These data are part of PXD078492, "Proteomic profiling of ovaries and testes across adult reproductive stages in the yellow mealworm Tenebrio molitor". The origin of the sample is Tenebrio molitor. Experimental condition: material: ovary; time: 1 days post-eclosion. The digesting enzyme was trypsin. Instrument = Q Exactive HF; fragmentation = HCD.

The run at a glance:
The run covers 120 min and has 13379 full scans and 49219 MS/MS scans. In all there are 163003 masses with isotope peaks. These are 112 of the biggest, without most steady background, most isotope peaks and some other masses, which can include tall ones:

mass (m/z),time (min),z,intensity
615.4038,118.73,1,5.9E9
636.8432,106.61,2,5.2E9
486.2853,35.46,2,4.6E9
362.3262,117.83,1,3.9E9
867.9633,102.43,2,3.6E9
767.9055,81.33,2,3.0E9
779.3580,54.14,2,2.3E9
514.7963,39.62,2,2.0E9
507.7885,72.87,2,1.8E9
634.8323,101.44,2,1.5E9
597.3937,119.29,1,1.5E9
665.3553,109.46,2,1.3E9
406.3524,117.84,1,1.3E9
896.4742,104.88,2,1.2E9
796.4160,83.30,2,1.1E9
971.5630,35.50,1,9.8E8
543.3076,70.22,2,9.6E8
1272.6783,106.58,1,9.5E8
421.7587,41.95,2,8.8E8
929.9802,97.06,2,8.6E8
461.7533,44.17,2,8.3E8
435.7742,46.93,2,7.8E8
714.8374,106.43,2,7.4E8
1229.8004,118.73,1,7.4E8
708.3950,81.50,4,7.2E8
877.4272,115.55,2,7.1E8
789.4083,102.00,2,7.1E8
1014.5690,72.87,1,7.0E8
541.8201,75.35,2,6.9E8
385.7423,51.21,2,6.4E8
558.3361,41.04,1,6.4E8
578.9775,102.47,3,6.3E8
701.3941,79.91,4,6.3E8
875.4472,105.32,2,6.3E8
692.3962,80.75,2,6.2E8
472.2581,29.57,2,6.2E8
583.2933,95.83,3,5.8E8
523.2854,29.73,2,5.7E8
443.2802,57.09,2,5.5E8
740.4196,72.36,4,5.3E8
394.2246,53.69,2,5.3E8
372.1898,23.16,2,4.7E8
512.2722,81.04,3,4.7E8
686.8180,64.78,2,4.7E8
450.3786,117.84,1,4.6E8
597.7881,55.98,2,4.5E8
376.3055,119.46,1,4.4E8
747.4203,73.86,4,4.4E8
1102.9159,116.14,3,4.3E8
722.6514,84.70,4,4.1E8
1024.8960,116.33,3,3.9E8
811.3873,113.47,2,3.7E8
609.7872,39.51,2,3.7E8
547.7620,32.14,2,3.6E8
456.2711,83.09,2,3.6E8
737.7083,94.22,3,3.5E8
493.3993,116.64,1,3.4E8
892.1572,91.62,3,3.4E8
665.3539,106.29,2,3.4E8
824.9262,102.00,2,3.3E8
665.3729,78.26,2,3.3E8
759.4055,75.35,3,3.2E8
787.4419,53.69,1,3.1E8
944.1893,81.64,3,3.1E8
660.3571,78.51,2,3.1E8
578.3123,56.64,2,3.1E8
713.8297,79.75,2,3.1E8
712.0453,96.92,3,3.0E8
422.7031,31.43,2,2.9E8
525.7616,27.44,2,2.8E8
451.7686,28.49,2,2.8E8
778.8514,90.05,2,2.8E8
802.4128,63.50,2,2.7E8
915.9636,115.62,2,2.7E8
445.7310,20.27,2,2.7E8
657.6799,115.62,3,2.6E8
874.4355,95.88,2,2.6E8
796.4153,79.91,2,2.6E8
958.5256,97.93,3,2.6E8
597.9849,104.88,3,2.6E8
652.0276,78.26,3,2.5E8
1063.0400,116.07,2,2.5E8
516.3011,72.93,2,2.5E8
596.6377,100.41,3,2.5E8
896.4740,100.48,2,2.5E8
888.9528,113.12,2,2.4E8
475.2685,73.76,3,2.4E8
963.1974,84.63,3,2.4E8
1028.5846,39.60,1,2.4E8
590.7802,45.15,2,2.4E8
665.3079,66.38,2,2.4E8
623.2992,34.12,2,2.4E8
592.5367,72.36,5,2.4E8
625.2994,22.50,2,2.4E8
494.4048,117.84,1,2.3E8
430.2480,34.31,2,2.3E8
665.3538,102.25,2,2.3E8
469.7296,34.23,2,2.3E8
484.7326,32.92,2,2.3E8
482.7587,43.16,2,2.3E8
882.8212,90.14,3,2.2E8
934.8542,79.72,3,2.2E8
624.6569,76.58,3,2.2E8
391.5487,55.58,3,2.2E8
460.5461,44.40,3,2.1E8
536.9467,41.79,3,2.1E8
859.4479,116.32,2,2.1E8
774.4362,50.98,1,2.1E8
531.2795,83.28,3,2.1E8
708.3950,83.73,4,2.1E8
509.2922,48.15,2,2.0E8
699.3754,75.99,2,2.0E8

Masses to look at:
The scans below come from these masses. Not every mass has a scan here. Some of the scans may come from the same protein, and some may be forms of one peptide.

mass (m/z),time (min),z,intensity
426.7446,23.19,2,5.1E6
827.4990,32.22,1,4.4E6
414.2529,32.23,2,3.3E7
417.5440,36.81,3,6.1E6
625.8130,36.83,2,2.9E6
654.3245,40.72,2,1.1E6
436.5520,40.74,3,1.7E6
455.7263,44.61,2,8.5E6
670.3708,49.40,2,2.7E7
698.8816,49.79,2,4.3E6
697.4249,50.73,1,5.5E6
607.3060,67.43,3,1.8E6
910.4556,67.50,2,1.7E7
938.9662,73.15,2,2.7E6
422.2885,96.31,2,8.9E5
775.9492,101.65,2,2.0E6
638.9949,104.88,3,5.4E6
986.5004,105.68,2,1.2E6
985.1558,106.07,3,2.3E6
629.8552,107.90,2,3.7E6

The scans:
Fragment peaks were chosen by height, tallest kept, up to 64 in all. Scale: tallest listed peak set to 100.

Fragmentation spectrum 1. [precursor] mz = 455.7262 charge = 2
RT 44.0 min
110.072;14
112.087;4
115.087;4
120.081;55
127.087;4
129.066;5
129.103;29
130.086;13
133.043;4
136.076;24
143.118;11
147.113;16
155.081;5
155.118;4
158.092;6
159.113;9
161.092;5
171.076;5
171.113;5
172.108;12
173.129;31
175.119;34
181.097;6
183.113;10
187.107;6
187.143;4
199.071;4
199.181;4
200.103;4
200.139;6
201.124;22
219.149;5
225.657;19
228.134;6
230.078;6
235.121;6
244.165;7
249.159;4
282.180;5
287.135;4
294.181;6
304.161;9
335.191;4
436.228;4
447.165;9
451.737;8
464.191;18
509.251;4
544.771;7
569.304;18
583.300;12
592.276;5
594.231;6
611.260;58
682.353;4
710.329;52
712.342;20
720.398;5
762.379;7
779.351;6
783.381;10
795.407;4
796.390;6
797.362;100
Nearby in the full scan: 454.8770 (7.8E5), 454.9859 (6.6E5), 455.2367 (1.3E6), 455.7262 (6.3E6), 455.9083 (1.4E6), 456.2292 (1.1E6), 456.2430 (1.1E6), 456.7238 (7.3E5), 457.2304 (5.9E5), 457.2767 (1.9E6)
Marked peaks: [(175.12, "y(1) +R"), (304.16, "y(2) +E"), (464.19, "y(3) +C[+57.0215]"), (611.26, "y(4) +F"), (710.33, "y(5) +V"), (797.36, "y(6) +S"), (201.12, "b(2) +IS"), (158.09, "y(1)-NH3"), (287.14, "y(2)-NH3"), (447.17, "y(3)-NH3"), (594.23, "y(4)-NH3"), (779.35, "y(6)-H2O"), (183.11, "b(2)-H2O"), (282.18, "b(3)-H2O"), (173.13, "a(2)"), (159.11, "int. SV-CO"), (187.11, "int. SV"), (112.09, "imm. R-NH3"), (120.08, "imm. F"), (133.04, "imm. C(cam)")]
Sequence: ISVFC[+57.0215]ER (very high, 98%)
Protein: glyceraldehyde-3-phosphate dehydrogenase (phosphorylating) (GEV33_007948, A0A8J6HIR4)

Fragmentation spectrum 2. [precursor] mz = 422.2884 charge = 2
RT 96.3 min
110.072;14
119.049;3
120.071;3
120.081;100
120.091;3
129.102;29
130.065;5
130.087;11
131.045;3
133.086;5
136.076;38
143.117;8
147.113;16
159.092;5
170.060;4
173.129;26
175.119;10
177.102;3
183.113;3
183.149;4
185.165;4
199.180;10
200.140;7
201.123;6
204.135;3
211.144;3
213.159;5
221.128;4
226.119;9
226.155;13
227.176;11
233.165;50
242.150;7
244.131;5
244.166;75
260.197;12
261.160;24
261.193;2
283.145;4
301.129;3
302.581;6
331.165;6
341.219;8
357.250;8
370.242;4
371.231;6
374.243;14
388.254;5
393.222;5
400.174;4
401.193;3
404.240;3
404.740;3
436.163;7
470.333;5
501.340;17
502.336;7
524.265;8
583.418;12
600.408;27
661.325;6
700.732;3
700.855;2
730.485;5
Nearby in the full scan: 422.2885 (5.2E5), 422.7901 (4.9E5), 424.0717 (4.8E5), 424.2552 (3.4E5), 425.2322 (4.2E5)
Marked peaks: [(147.11, "y(1) +K"), (244.17, "y(2) +P"), (357.25, "y(3) +I"), (470.33, "y(4) +L"), (583.42, "y(5) +I"), (730.49, "y(6) +F"), (261.16, "b(2) +LF"), (374.24, "b(3) +I"), (600.41, "b(5) +LI"), (129.10, "y(1)-H2O"), (130.09, "y(1)-NH3"), (226.16, "y(2)-H2O"), (233.17, "a(2)"), (183.15, "int. IP-CO"), (199.18, "int. IL-CO"), (211.14, "int. IP"), (227.18, "int. IL"), (120.08, "imm. F")]
Sequence: LFILIPK (very high, 99%)
Protein: glyceraldehyde-3-phosphate dehydrogenase (phosphorylating) (GEV33_007948, A0A8J6HIR4)

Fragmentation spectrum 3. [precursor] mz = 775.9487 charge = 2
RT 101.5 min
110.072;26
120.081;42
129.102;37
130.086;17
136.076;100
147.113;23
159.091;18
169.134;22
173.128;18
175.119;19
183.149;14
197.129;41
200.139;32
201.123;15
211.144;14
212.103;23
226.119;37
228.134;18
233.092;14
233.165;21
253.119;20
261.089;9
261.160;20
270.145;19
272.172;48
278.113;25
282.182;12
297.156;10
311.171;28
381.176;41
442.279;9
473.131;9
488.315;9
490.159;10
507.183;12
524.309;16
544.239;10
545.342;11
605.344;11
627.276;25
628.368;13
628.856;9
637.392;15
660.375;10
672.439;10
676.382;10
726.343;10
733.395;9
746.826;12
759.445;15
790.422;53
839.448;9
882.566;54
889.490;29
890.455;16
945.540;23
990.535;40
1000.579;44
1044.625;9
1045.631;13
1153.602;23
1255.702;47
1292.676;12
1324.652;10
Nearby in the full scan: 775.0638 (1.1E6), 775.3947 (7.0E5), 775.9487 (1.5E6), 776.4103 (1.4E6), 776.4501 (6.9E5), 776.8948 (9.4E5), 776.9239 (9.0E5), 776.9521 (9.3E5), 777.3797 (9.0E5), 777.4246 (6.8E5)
Marked peaks: [(175.12, "y(1) +R"), (488.32, "y(4) +LTV"), (660.38, "y(5) +D[+57.0215]"), (759.45, "y(6) +V"), (945.54, "y(8) +SV"), (1044.63, "y(9) +V"), (1255.70, "y(11) +PN"), (197.13, "b(2) +VP"), (169.13, "a(2)")]
Sequence: VPVPNVSVVD[+57.0215]LTVR (very low, 35%)
Protein: glyceraldehyde-3-phosphate dehydrogenase (phosphorylating) (GEV33_007948, A0A8J6HIR4), if the peptide is right

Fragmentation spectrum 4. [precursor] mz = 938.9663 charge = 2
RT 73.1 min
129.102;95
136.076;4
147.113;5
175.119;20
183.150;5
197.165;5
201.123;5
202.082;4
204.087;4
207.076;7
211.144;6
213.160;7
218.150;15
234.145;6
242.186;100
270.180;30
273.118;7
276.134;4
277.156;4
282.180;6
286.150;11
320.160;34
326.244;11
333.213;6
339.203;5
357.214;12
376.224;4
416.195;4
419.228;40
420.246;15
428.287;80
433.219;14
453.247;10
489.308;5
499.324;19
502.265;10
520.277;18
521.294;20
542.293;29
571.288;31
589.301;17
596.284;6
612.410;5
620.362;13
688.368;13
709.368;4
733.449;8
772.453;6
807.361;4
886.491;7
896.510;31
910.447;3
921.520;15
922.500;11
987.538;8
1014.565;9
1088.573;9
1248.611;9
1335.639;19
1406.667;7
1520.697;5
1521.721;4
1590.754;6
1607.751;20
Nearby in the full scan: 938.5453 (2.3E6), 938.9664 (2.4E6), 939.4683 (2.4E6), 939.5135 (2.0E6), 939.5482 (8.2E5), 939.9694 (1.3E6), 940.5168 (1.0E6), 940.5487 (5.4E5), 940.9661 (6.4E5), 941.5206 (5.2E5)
Marked peaks: [(147.11, "y(1) +K"), (218.15, "y(2) +A"), (428.29, "y(4) +PL"), (499.32, "y(5) +A"), (612.41, "y(6) +L"), (886.49, "y(8) +NC[+57.0215]"), (987.54, "y(9) +T"), (1088.57, "y(10) +T"), (1248.61, "y(11) +C[+57.0215]"), (1335.64, "y(12) +S"), (1406.67, "y(13) +A"), (1520.70, "y(14) +N"), (1607.75, "y(15) +S"), (270.18, "b(2) +[+57.0215]-VI"), (357.21, "b(3) +S"), (542.29, "b(5) +NA"), (201.12, "y(2)-NH3"), (339.20, "b(3)-H2O"), (453.25, "b(4)-H2O"), (129.10, "a(1)"), (242.19, "a(2)"), (183.15, "int. PL-CO"), (202.08, "int. SN"), (211.14, "int. PL"), (273.12, "int. SNA"), (282.18, "int. LAP")]
Sequence: [+57.0215]-VISNASC[+57.0215]TTNC[+57.0215]LAPLAK (moderate, 70%)
Protein: glyceraldehyde-3-phosphate dehydrogenase (phosphorylating) (GEV33_007948, A0A8J6HIR4), if the peptide is right

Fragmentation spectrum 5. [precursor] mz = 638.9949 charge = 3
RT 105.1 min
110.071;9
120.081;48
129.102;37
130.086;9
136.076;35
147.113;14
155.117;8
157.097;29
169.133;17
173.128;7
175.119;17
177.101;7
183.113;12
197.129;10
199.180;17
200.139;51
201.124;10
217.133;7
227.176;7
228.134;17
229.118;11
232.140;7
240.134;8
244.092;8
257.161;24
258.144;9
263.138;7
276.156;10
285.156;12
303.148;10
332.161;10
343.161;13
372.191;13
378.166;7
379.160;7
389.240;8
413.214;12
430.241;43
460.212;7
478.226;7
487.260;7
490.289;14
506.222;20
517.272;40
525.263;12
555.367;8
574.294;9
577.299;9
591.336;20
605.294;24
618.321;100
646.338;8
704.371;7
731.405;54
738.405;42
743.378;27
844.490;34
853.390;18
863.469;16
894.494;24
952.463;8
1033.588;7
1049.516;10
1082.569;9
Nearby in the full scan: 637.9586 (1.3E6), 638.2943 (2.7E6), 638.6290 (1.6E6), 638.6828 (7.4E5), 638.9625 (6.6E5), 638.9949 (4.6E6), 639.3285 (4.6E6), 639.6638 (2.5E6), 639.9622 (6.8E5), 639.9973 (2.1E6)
Marked peaks: [(147.11, "y(1) +K"), (276.16, "y(2) +E"), (389.24, "y(3) +I"), (490.29, "y(4) +T"), (591.34, "y(5) +T"), (738.41, "y(6) +F"), (894.49, "y(8) +GV"), (1082.57, "y(10) +ST"), (157.10, "b(2) +VG"), (228.13, "b(3) +A"), (343.16, "b(4) +D"), (506.22, "b(5) +Y"), (605.29, "b(6) +V"), (130.09, "y(1)-NH3"), (258.14, "y(2)-H2O"), (129.10, "a(2)"), (200.14, "a(3)"), (577.30, "a(6)"), (244.09, "int. GAD"), (378.17, "int. DYV"), (120.08, "imm. F"), (136.08, "imm. Y")]
Sequence: VGADYVVESTGVFTTIEK (very high, 99%)
Protein: glyceraldehyde-3-phosphate dehydrogenase (phosphorylating) (GEV33_007948, A0A8J6HIR4)

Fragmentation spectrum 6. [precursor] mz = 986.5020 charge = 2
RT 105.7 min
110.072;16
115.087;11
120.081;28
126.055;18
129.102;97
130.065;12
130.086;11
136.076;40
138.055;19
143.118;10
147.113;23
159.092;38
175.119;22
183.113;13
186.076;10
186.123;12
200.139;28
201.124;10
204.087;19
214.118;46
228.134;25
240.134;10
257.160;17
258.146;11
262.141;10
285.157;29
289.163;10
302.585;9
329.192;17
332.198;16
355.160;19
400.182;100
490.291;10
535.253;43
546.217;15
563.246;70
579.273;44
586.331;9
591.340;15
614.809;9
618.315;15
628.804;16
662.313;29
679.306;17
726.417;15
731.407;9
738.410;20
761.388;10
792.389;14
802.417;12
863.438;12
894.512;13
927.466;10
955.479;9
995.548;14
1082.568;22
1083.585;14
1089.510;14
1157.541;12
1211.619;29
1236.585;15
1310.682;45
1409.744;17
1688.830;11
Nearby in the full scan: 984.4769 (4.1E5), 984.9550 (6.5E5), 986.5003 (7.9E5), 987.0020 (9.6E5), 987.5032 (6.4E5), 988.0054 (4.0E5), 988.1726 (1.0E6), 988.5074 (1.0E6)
Compared with scan 5, this peptide measures about 57.03 Da heavier. Shared peaks include scan 5's y(1), y(4), y(5), y(6) and y(10). Shifted by that mass: scan 5's b(2) to 214.12, b(3) to 285.16, b(4) to 400.18, b(5) to 563.25, b(6) to 662.31.
Marked peaks: [(147.11, "y(1) +K"), (490.29, "y(4) +TIE"), (591.34, "y(5) +T"), (738.41, "y(6) +F"), (995.55, "y(9) +TGV"), (1082.57, "y(10) +S"), (1211.62, "y(11) +E"), (1310.68, "y(12) +V"), (1409.74, "y(13) +V"), (214.12, "b(2) +[+57.0215]-VG"), (285.16, "b(3) +A"), (400.18, "b(4) +D"), (563.25, "b(5) +Y"), (662.31, "b(6) +V"), (761.39, "b(7) +V"), (130.09, "y(1)-NH3"), (258.15, "y(2)-H2O"), (129.10, "a(1)"), (186.12, "a(2)"), (257.16, "a(3)"), (535.25, "a(5)"), (120.08, "imm. F"), (136.08, "imm. Y")]
Sequence: [+57.0215]-VGADYVVESTGVFTTIEK (moderate, 70%)
Protein: glyceraldehyde-3-phosphate dehydrogenase (phosphorylating) (GEV33_007948, A0A8J6HIR4), if the peptide is right

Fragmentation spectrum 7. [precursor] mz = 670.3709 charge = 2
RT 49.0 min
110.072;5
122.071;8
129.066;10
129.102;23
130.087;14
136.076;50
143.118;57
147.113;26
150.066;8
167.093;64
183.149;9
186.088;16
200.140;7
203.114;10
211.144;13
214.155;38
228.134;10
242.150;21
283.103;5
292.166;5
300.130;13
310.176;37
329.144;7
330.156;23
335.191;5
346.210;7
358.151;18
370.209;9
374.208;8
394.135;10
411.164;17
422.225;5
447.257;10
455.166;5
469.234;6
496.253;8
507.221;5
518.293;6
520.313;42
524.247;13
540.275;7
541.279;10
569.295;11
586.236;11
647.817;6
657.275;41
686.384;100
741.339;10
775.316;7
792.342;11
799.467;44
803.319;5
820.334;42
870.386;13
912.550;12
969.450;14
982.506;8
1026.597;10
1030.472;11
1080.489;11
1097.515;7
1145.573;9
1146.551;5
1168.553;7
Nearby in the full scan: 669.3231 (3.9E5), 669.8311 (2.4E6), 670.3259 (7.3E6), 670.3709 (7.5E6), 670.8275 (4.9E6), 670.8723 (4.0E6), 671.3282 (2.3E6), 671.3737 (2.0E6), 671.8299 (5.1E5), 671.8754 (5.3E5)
Marked peaks: [(147.11, "y(1) +K"), (346.21, "y(4) +GAA"), (447.26, "y(5) +T"), (518.29, "y(6) +A"), (686.38, "y(8) +PA"), (799.47, "y(9) +I"), (912.55, "y(10) +I"), (1026.60, "y(11) +N"), (129.07, "b(2) +GA"), (186.09, "b(3) +G"), (541.28, "b(6) +QNI"), (129.10, "y(1)-H2O"), (130.09, "y(1)-NH3"), (200.14, "y(2)-H2O"), (411.16, "b(5)-NH3"), (524.25, "b(6)-NH3"), (300.13, "int. GQN")]
Sequence: GAGQNIIPAATGAAK (very high, 99%)
Protein: glyceraldehyde-3-phosphate dehydrogenase (phosphorylating) (GEV33_007948, A0A8J6HIR4)

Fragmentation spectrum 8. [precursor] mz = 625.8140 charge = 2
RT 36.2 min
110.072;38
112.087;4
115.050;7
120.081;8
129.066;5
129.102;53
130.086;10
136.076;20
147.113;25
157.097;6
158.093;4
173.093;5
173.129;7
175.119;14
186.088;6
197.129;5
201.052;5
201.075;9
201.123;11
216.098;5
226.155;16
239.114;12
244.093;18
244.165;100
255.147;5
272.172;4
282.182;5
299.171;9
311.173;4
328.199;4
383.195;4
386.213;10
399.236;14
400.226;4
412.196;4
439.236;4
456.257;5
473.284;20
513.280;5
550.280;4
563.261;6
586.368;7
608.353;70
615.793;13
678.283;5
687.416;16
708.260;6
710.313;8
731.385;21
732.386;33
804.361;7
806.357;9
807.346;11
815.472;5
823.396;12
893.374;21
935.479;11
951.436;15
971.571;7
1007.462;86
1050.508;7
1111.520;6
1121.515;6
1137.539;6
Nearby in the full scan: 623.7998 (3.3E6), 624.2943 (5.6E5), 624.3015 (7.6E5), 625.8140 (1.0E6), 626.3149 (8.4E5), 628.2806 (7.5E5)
Relative to scan 1, the neutral mass is about 340.18 Da heavier. Shared peaks include scan 1's b(2). Moved by the same mass: that scan's y(3) to 804.36 (y(6) here), y(4) to 951.44 (y(7) here), y(5) to 1050.51 (y(8) here), y(6) to 1137.54 (y(9) here).
Marked peaks: [(147.11, "y(1) +K"), (244.17, "y(2) +P"), (804.36, "y(6)"), (951.44, "y(7) +F"), (1050.51, "y(8) +V"), (1137.54, "y(9) +S"), (201.12, "b(2) +IS"), (1007.46, "b(8)"), (129.10, "y(1)-H2O"), (130.09, "y(1)-NH3"), (226.16, "y(2)-H2O"), (282.18, "b(3)-H2O"), (173.13, "a(2)"), (112.09, "imm. R-NH3"), (120.08, "imm. F")]
Sequence: ISVFC[+57.0215]ERDPK (very high, 99%)
Protein: glyceraldehyde-3-phosphate dehydrogenase (phosphorylating) (GEV33_007948, A0A8J6HIR4)

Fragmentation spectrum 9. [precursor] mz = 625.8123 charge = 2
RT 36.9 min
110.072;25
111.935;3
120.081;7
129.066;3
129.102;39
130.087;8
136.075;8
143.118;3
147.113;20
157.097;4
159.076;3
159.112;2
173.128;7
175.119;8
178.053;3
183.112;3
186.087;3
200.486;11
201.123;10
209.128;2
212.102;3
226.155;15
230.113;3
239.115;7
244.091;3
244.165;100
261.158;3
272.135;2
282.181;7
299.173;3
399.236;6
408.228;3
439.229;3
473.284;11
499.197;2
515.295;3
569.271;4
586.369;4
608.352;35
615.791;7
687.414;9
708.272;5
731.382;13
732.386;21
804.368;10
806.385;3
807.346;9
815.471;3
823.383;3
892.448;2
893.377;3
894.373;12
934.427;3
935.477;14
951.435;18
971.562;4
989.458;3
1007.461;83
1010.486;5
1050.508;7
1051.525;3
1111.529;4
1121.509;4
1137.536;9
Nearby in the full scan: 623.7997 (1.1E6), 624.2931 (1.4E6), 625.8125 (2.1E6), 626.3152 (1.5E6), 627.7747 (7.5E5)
Same precursor as scan 8. Recurring here: scan 8's b(2), b(8), y(1), y(2), y(6), y(7), y(8) and y(9).
Marked peaks: [(147.11, "y(1) +K"), (244.17, "y(2) +P"), (515.30, "y(4) +RD"), (804.37, "y(6) +C[+57.0215]E"), (951.44, "y(7) +F"), (1050.51, "y(8) +V"), (1137.54, "y(9) +S"), (569.27, "y(9)²⁺"), (201.12, "b(2) +IS"), (1007.46, "b(8)"), (129.10, "y(1)-H2O"), (130.09, "y(1)-NH3"), (226.16, "y(2)-H2O"), (183.11, "b(2)-H2O"), (282.18, "b(3)-H2O"), (989.46, "b(8)-H2O"), (173.13, "a(2)"), (272.14, "int. RD"), (120.08, "imm. F")]
Sequence: ISVFC[+57.0215]ERDPK (very high, 99%)
Protein: glyceraldehyde-3-phosphate dehydrogenase (phosphorylating) (GEV33_007948, A0A8J6HIR4)

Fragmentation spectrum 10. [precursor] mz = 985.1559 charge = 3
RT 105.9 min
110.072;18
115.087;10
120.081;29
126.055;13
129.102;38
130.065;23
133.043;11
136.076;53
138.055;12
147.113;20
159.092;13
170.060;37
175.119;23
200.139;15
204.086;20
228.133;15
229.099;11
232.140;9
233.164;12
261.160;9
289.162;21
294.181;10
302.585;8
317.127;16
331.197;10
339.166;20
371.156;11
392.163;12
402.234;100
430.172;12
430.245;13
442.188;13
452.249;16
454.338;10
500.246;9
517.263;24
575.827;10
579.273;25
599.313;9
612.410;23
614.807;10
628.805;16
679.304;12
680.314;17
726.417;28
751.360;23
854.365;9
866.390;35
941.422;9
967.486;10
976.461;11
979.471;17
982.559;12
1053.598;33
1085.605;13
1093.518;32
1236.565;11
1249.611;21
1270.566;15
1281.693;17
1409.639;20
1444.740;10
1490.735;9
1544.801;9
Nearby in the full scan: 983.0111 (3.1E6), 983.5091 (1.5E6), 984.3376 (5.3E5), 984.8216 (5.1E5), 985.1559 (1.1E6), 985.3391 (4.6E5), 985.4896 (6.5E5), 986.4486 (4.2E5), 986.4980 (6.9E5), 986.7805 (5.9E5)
Marked peaks: [(147.11, "y(1) +K"), (402.23, "y(4) +PSA"), (517.26, "y(5) +D"), (680.31, "y(6) +Y"), (751.36, "y(7) +A"), (866.39, "y(8) +D"), (979.47, "y(9) +L"), (1093.52, "y(10) +N"), (1249.61, "y(12) +GV"), (1409.64, "y(13) +C[+57.0215]"), (454.34, "b(4)"), (612.41, "b(6) +SA"), (982.56, "b(10)"), (1053.60, "b(11) +A"), (575.83, "b(12)²⁺ +P"), (1281.69, "b(13) +M"), (1444.74, "b(14) +Y"), (129.10, "y(1)-H2O"), (200.14, "y(2)-H2O"), (941.42, "y(17)-H2O²⁺"), (228.13, "int. NL"), (229.10, "int. PM"), (317.13, "int. VC[+57.0215]G"), (371.16, "int. PSAD"), (392.16, "int. PMY"), (133.04, "imm. C(cam)"), (136.08, "imm. Y")]
Sequence: KVIISAPSADAPMYVC[+57.0215]GVNLDAYDPSAK with an M+1 precursor (very high, 99%)
Protein: glyceraldehyde-3-phosphate dehydrogenase (phosphorylating) (GEV33_007948, A0A8J6HIR4)

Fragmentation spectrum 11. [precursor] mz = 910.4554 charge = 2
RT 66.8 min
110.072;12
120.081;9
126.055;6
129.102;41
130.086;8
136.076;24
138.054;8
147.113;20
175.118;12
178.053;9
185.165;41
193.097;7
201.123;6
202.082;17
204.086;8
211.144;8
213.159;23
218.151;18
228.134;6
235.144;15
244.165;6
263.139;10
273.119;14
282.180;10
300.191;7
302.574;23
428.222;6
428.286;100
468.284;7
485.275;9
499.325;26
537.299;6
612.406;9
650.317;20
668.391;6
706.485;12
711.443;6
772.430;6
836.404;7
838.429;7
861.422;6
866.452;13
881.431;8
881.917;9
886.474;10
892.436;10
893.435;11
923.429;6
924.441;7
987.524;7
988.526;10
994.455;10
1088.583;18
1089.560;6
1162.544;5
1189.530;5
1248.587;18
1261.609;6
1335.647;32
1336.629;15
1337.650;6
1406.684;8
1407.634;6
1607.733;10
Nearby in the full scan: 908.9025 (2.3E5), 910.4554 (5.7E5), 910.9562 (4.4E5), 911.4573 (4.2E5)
Marked peaks: [(147.11, "y(1) +K"), (218.15, "y(2) +A"), (428.29, "y(4) +PL"), (499.33, "y(5) +A"), (612.41, "y(6) +L"), (772.43, "y(7) +C[+57.0215]"), (886.47, "y(8) +N"), (987.52, "y(9) +T"), (1088.58, "y(10) +T"), (1248.59, "y(11) +C[+57.0215]"), (1335.65, "y(12) +S"), (1406.68, "y(13) +A"), (1607.73, "y(15) +SN"), (213.16, "b(2) +VI"), (300.19, "b(3) +S"), (485.28, "b(5) +NA"), (129.10, "y(1)-H2O"), (130.09, "y(1)-NH3"), (201.12, "y(2)-NH3"), (282.18, "b(3)-H2O"), (185.17, "a(2)"), (202.08, "int. SN"), (211.14, "int. PL"), (273.12, "int. SNA")]
Sequence: VISNASC[+57.0215]TTNC[+57.0215]LAPLAK (very high, 99%)
Protein: glyceraldehyde-3-phosphate dehydrogenase (phosphorylating) (GEV33_007948, A0A8J6HIR4)

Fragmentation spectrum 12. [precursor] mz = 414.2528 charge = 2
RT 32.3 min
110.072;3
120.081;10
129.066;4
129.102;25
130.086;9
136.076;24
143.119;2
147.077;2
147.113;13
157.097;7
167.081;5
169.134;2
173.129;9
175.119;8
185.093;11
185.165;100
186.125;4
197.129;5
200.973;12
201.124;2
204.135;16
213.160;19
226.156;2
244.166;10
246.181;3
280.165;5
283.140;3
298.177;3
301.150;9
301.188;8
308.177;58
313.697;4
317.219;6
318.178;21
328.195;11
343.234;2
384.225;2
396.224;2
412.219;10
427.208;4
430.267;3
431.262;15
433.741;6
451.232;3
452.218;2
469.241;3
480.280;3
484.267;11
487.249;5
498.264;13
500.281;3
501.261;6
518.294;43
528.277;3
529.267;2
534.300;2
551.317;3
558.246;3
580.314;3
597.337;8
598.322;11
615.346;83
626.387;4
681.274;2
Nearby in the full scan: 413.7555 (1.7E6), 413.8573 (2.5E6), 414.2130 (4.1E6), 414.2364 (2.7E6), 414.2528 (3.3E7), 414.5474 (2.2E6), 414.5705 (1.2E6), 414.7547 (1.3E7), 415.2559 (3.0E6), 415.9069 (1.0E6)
Marked peaks: [(147.11, "y(1) +K"), (204.14, "y(2) +G"), (318.18, "y(3) +N"), (431.26, "y(4) +L"), (518.29, "y(5) +S"), (615.35, "y(6) +P"), (308.18, "y(6)²⁺"), (213.16, "b(2) +VI"), (129.10, "y(1)-H2O"), (130.09, "y(1)-NH3"), (186.13, "y(2)-H2O"), (301.15, "y(3)-NH3"), (500.28, "y(5)-H2O"), (597.34, "y(6)-H2O"), (598.32, "y(6)-NH3"), (185.17, "a(2)"), (157.10, "int. PS-CO"), (167.08, "int. PS-H2O"), (173.13, "int. SL-CO"), (185.09, "int. PS"), (201.12, "int. SL"), (280.17, "int. IPS-H2O"), (298.18, "int. IPS"), (412.22, "int. PSLN"), (469.24, "int. PSLNG")]
Sequence: VIPSLNGK (high, 95%)
Protein: glyceraldehyde-3-phosphate dehydrogenase (phosphorylating) (GEV33_007948, A0A8J6HIR4)

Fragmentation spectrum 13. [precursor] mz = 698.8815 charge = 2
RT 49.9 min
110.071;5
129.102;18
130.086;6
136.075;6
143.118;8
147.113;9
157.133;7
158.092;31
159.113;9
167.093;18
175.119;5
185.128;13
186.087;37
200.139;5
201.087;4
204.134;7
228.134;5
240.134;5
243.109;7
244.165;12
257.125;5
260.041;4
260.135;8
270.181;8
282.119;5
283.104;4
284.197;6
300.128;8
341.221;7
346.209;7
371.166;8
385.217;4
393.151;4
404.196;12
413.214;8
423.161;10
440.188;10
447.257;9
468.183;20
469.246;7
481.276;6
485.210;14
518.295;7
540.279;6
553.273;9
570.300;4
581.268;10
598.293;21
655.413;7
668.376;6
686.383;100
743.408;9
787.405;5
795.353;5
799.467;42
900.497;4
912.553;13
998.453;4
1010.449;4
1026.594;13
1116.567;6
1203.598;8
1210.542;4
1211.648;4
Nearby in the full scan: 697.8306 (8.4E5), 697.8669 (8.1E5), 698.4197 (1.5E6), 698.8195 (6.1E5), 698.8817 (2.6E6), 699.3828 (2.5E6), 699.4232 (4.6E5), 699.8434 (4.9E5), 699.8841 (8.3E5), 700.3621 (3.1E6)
Relative to scan 7, this peptide measures about 57.02 Da heavier. Shared peaks include scan 7's y(1), y(4), y(5), y(6), y(8), y(9), y(10) and y(11). Moved by the same mass: that scan's b(2) to 186.09, b(3) to 243.11, b(6) to 598.29.
Marked peaks: [(147.11, "y(1) +K"), (346.21, "y(4) +GAA"), (447.26, "y(5) +T"), (518.30, "y(6) +A"), (686.38, "y(8) +PA"), (799.47, "y(9) +I"), (912.55, "y(10) +I"), (1026.59, "y(11) +N"), (186.09, "b(2) +[+57.0215]-GA"), (243.11, "b(3) +G"), (371.17, "b(4) +Q"), (485.21, "b(5) +N"), (598.29, "b(6) +I"), (129.10, "y(1)-H2O"), (130.09, "y(1)-NH3"), (200.14, "y(2)-H2O"), (668.38, "y(8)-H2O"), (468.18, "b(5)-NH3"), (581.27, "b(6)-NH3"), (158.09, "a(2)"), (570.30, "a(6)"), (228.13, "int. NI"), (240.13, "int. PAA"), (257.13, "int. AGQ"), (300.13, "int. GQN"), (341.22, "int. NII"), (413.21, "int. GQNI")]
Sequence: [+57.0215]-GAGQNIIPAATGAAK (moderate, 65%)
Protein: glyceraldehyde-3-phosphate dehydrogenase (phosphorylating) (GEV33_007948, A0A8J6HIR4), if the peptide is right

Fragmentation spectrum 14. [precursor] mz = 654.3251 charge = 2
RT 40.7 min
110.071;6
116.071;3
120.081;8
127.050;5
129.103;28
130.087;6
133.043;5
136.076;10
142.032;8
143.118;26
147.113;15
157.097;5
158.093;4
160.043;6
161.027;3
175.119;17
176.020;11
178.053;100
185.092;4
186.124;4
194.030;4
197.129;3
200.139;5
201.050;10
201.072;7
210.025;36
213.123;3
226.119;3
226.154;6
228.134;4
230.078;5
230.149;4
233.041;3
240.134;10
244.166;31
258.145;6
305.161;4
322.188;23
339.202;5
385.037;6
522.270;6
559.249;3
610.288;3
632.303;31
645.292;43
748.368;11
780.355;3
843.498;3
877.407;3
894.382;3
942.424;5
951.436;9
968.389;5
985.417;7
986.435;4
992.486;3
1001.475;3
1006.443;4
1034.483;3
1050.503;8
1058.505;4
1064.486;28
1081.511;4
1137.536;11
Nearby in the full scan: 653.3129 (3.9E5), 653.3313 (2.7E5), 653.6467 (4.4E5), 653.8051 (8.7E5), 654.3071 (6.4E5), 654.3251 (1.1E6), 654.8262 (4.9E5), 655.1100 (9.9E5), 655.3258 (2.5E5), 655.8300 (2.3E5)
Against scan 8, the neutral mass is about 57.02 Da heavier. Shared peaks include scan 8's y(1), y(2), y(7), y(8) and y(9). Shifted by that mass: scan 8's b(2) to 258.15, b(8) to 1064.49.
Marked peaks: [(147.11, "y(1) +K"), (244.17, "y(2) +P"), (951.44, "y(7)"), (1050.50, "y(8) +V"), (1137.54, "y(9) +S"), (258.15, "b(2) +[+57.0215]-IS"), (1064.49, "b(8)"), (129.10, "y(1)-H2O"), (130.09, "y(1)-NH3"), (226.15, "y(2)-H2O"), (240.13, "b(2)-H2O"), (339.20, "b(3)-H2O"), (143.12, "a(1)"), (230.15, "a(2)"), (120.08, "imm. F"), (133.04, "imm. C(cam)")]
Sequence: [+57.0215]-ISVFC[+57.0215]ERDPK (high, 85%)
Protein: glyceraldehyde-3-phosphate dehydrogenase (phosphorylating) (GEV33_007948, A0A8J6HIR4)

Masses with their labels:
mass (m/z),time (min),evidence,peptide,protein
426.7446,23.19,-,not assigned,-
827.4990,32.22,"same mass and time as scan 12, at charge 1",VIPSLNGK,glyceraldehyde-3-phosphate dehydrogenase (phosphorylating) (A0A8J6HIR4)
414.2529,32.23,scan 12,VIPSLNGK,glyceraldehyde-3-phosphate dehydrogenase (phosphorylating) (A0A8J6HIR4)
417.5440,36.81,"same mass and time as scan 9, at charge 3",ISVFC[+57.0215]ERDPK,glyceraldehyde-3-phosphate dehydrogenase (phosphorylating) (A0A8J6HIR4)
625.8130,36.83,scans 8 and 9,ISVFC[+57.0215]ERDPK,glyceraldehyde-3-phosphate dehydrogenase (phosphorylating) (A0A8J6HIR4)
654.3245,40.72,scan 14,[+57.0215]-ISVFC[+57.0215]ERDPK,glyceraldehyde-3-phosphate dehydrogenase (phosphorylating) (A0A8J6HIR4)
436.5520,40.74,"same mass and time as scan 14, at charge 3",[+57.0215]-ISVFC[+57.0215]ERDPK,glyceraldehyde-3-phosphate dehydrogenase (phosphorylating) (A0A8J6HIR4)
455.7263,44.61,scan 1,ISVFC[+57.0215]ER,glyceraldehyde-3-phosphate dehydrogenase (phosphorylating) (A0A8J6HIR4)
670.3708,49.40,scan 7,GAGQNIIPAATGAAK,glyceraldehyde-3-phosphate dehydrogenase (phosphorylating) (A0A8J6HIR4)
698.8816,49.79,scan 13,[+57.0215]-GAGQNIIPAATGAAK (uncertain),"glyceraldehyde-3-phosphate dehydrogenase (phosphorylating) (A0A8J6HIR4), if the peptide is right"
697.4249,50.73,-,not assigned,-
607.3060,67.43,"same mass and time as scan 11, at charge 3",VISNASC[+57.0215]TTNC[+57.0215]LAPLAK,glyceraldehyde-3-phosphate dehydrogenase (phosphorylating) (A0A8J6HIR4)
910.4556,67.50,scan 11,VISNASC[+57.0215]TTNC[+57.0215]LAPLAK,glyceraldehyde-3-phosphate dehydrogenase (phosphorylating) (A0A8J6HIR4)
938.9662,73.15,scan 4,[+57.0215]-VISNASC[+57.0215]TTNC[+57.0215]LAPLAK (uncertain),"glyceraldehyde-3-phosphate dehydrogenase (phosphorylating) (A0A8J6HIR4), if the peptide is right"
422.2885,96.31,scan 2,LFILIPK,glyceraldehyde-3-phosphate dehydrogenase (phosphorylating) (A0A8J6HIR4)
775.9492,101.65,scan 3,VPVPNVSVVD[+57.0215]LTVR (only a guess),"glyceraldehyde-3-phosphate dehydrogenase (phosphorylating) (A0A8J6HIR4), if the peptide is right"
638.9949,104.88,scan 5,VGADYVVESTGVFTTIEK,glyceraldehyde-3-phosphate dehydrogenase (phosphorylating) (A0A8J6HIR4)
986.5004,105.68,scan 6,[+57.0215]-VGADYVVESTGVFTTIEK (uncertain),"glyceraldehyde-3-phosphate dehydrogenase (phosphorylating) (A0A8J6HIR4), if the peptide is right"
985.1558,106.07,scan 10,KVIISAPSADAPMYVC[+57.0215]GVNLDAYDPSAK with an M+1 precursor,glyceraldehyde-3-phosphate dehydrogenase (phosphorylating) (A0A8J6HIR4)
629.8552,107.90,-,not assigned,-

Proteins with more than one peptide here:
- Scans 1, 2, 5, 7, 8, 9, 10, 11, 12 and 14: 8 peptides of glyceraldehyde-3-phosphate dehydrogenase (phosphorylating) (GEV33_007948, A0A8J6HIR4). These scans cover residues 103-109, 259-268, 275-292, 303-347, 386-400 and 405-412 of its 1456 residues. Scans 3, 4, 6 and 13 may belong here too.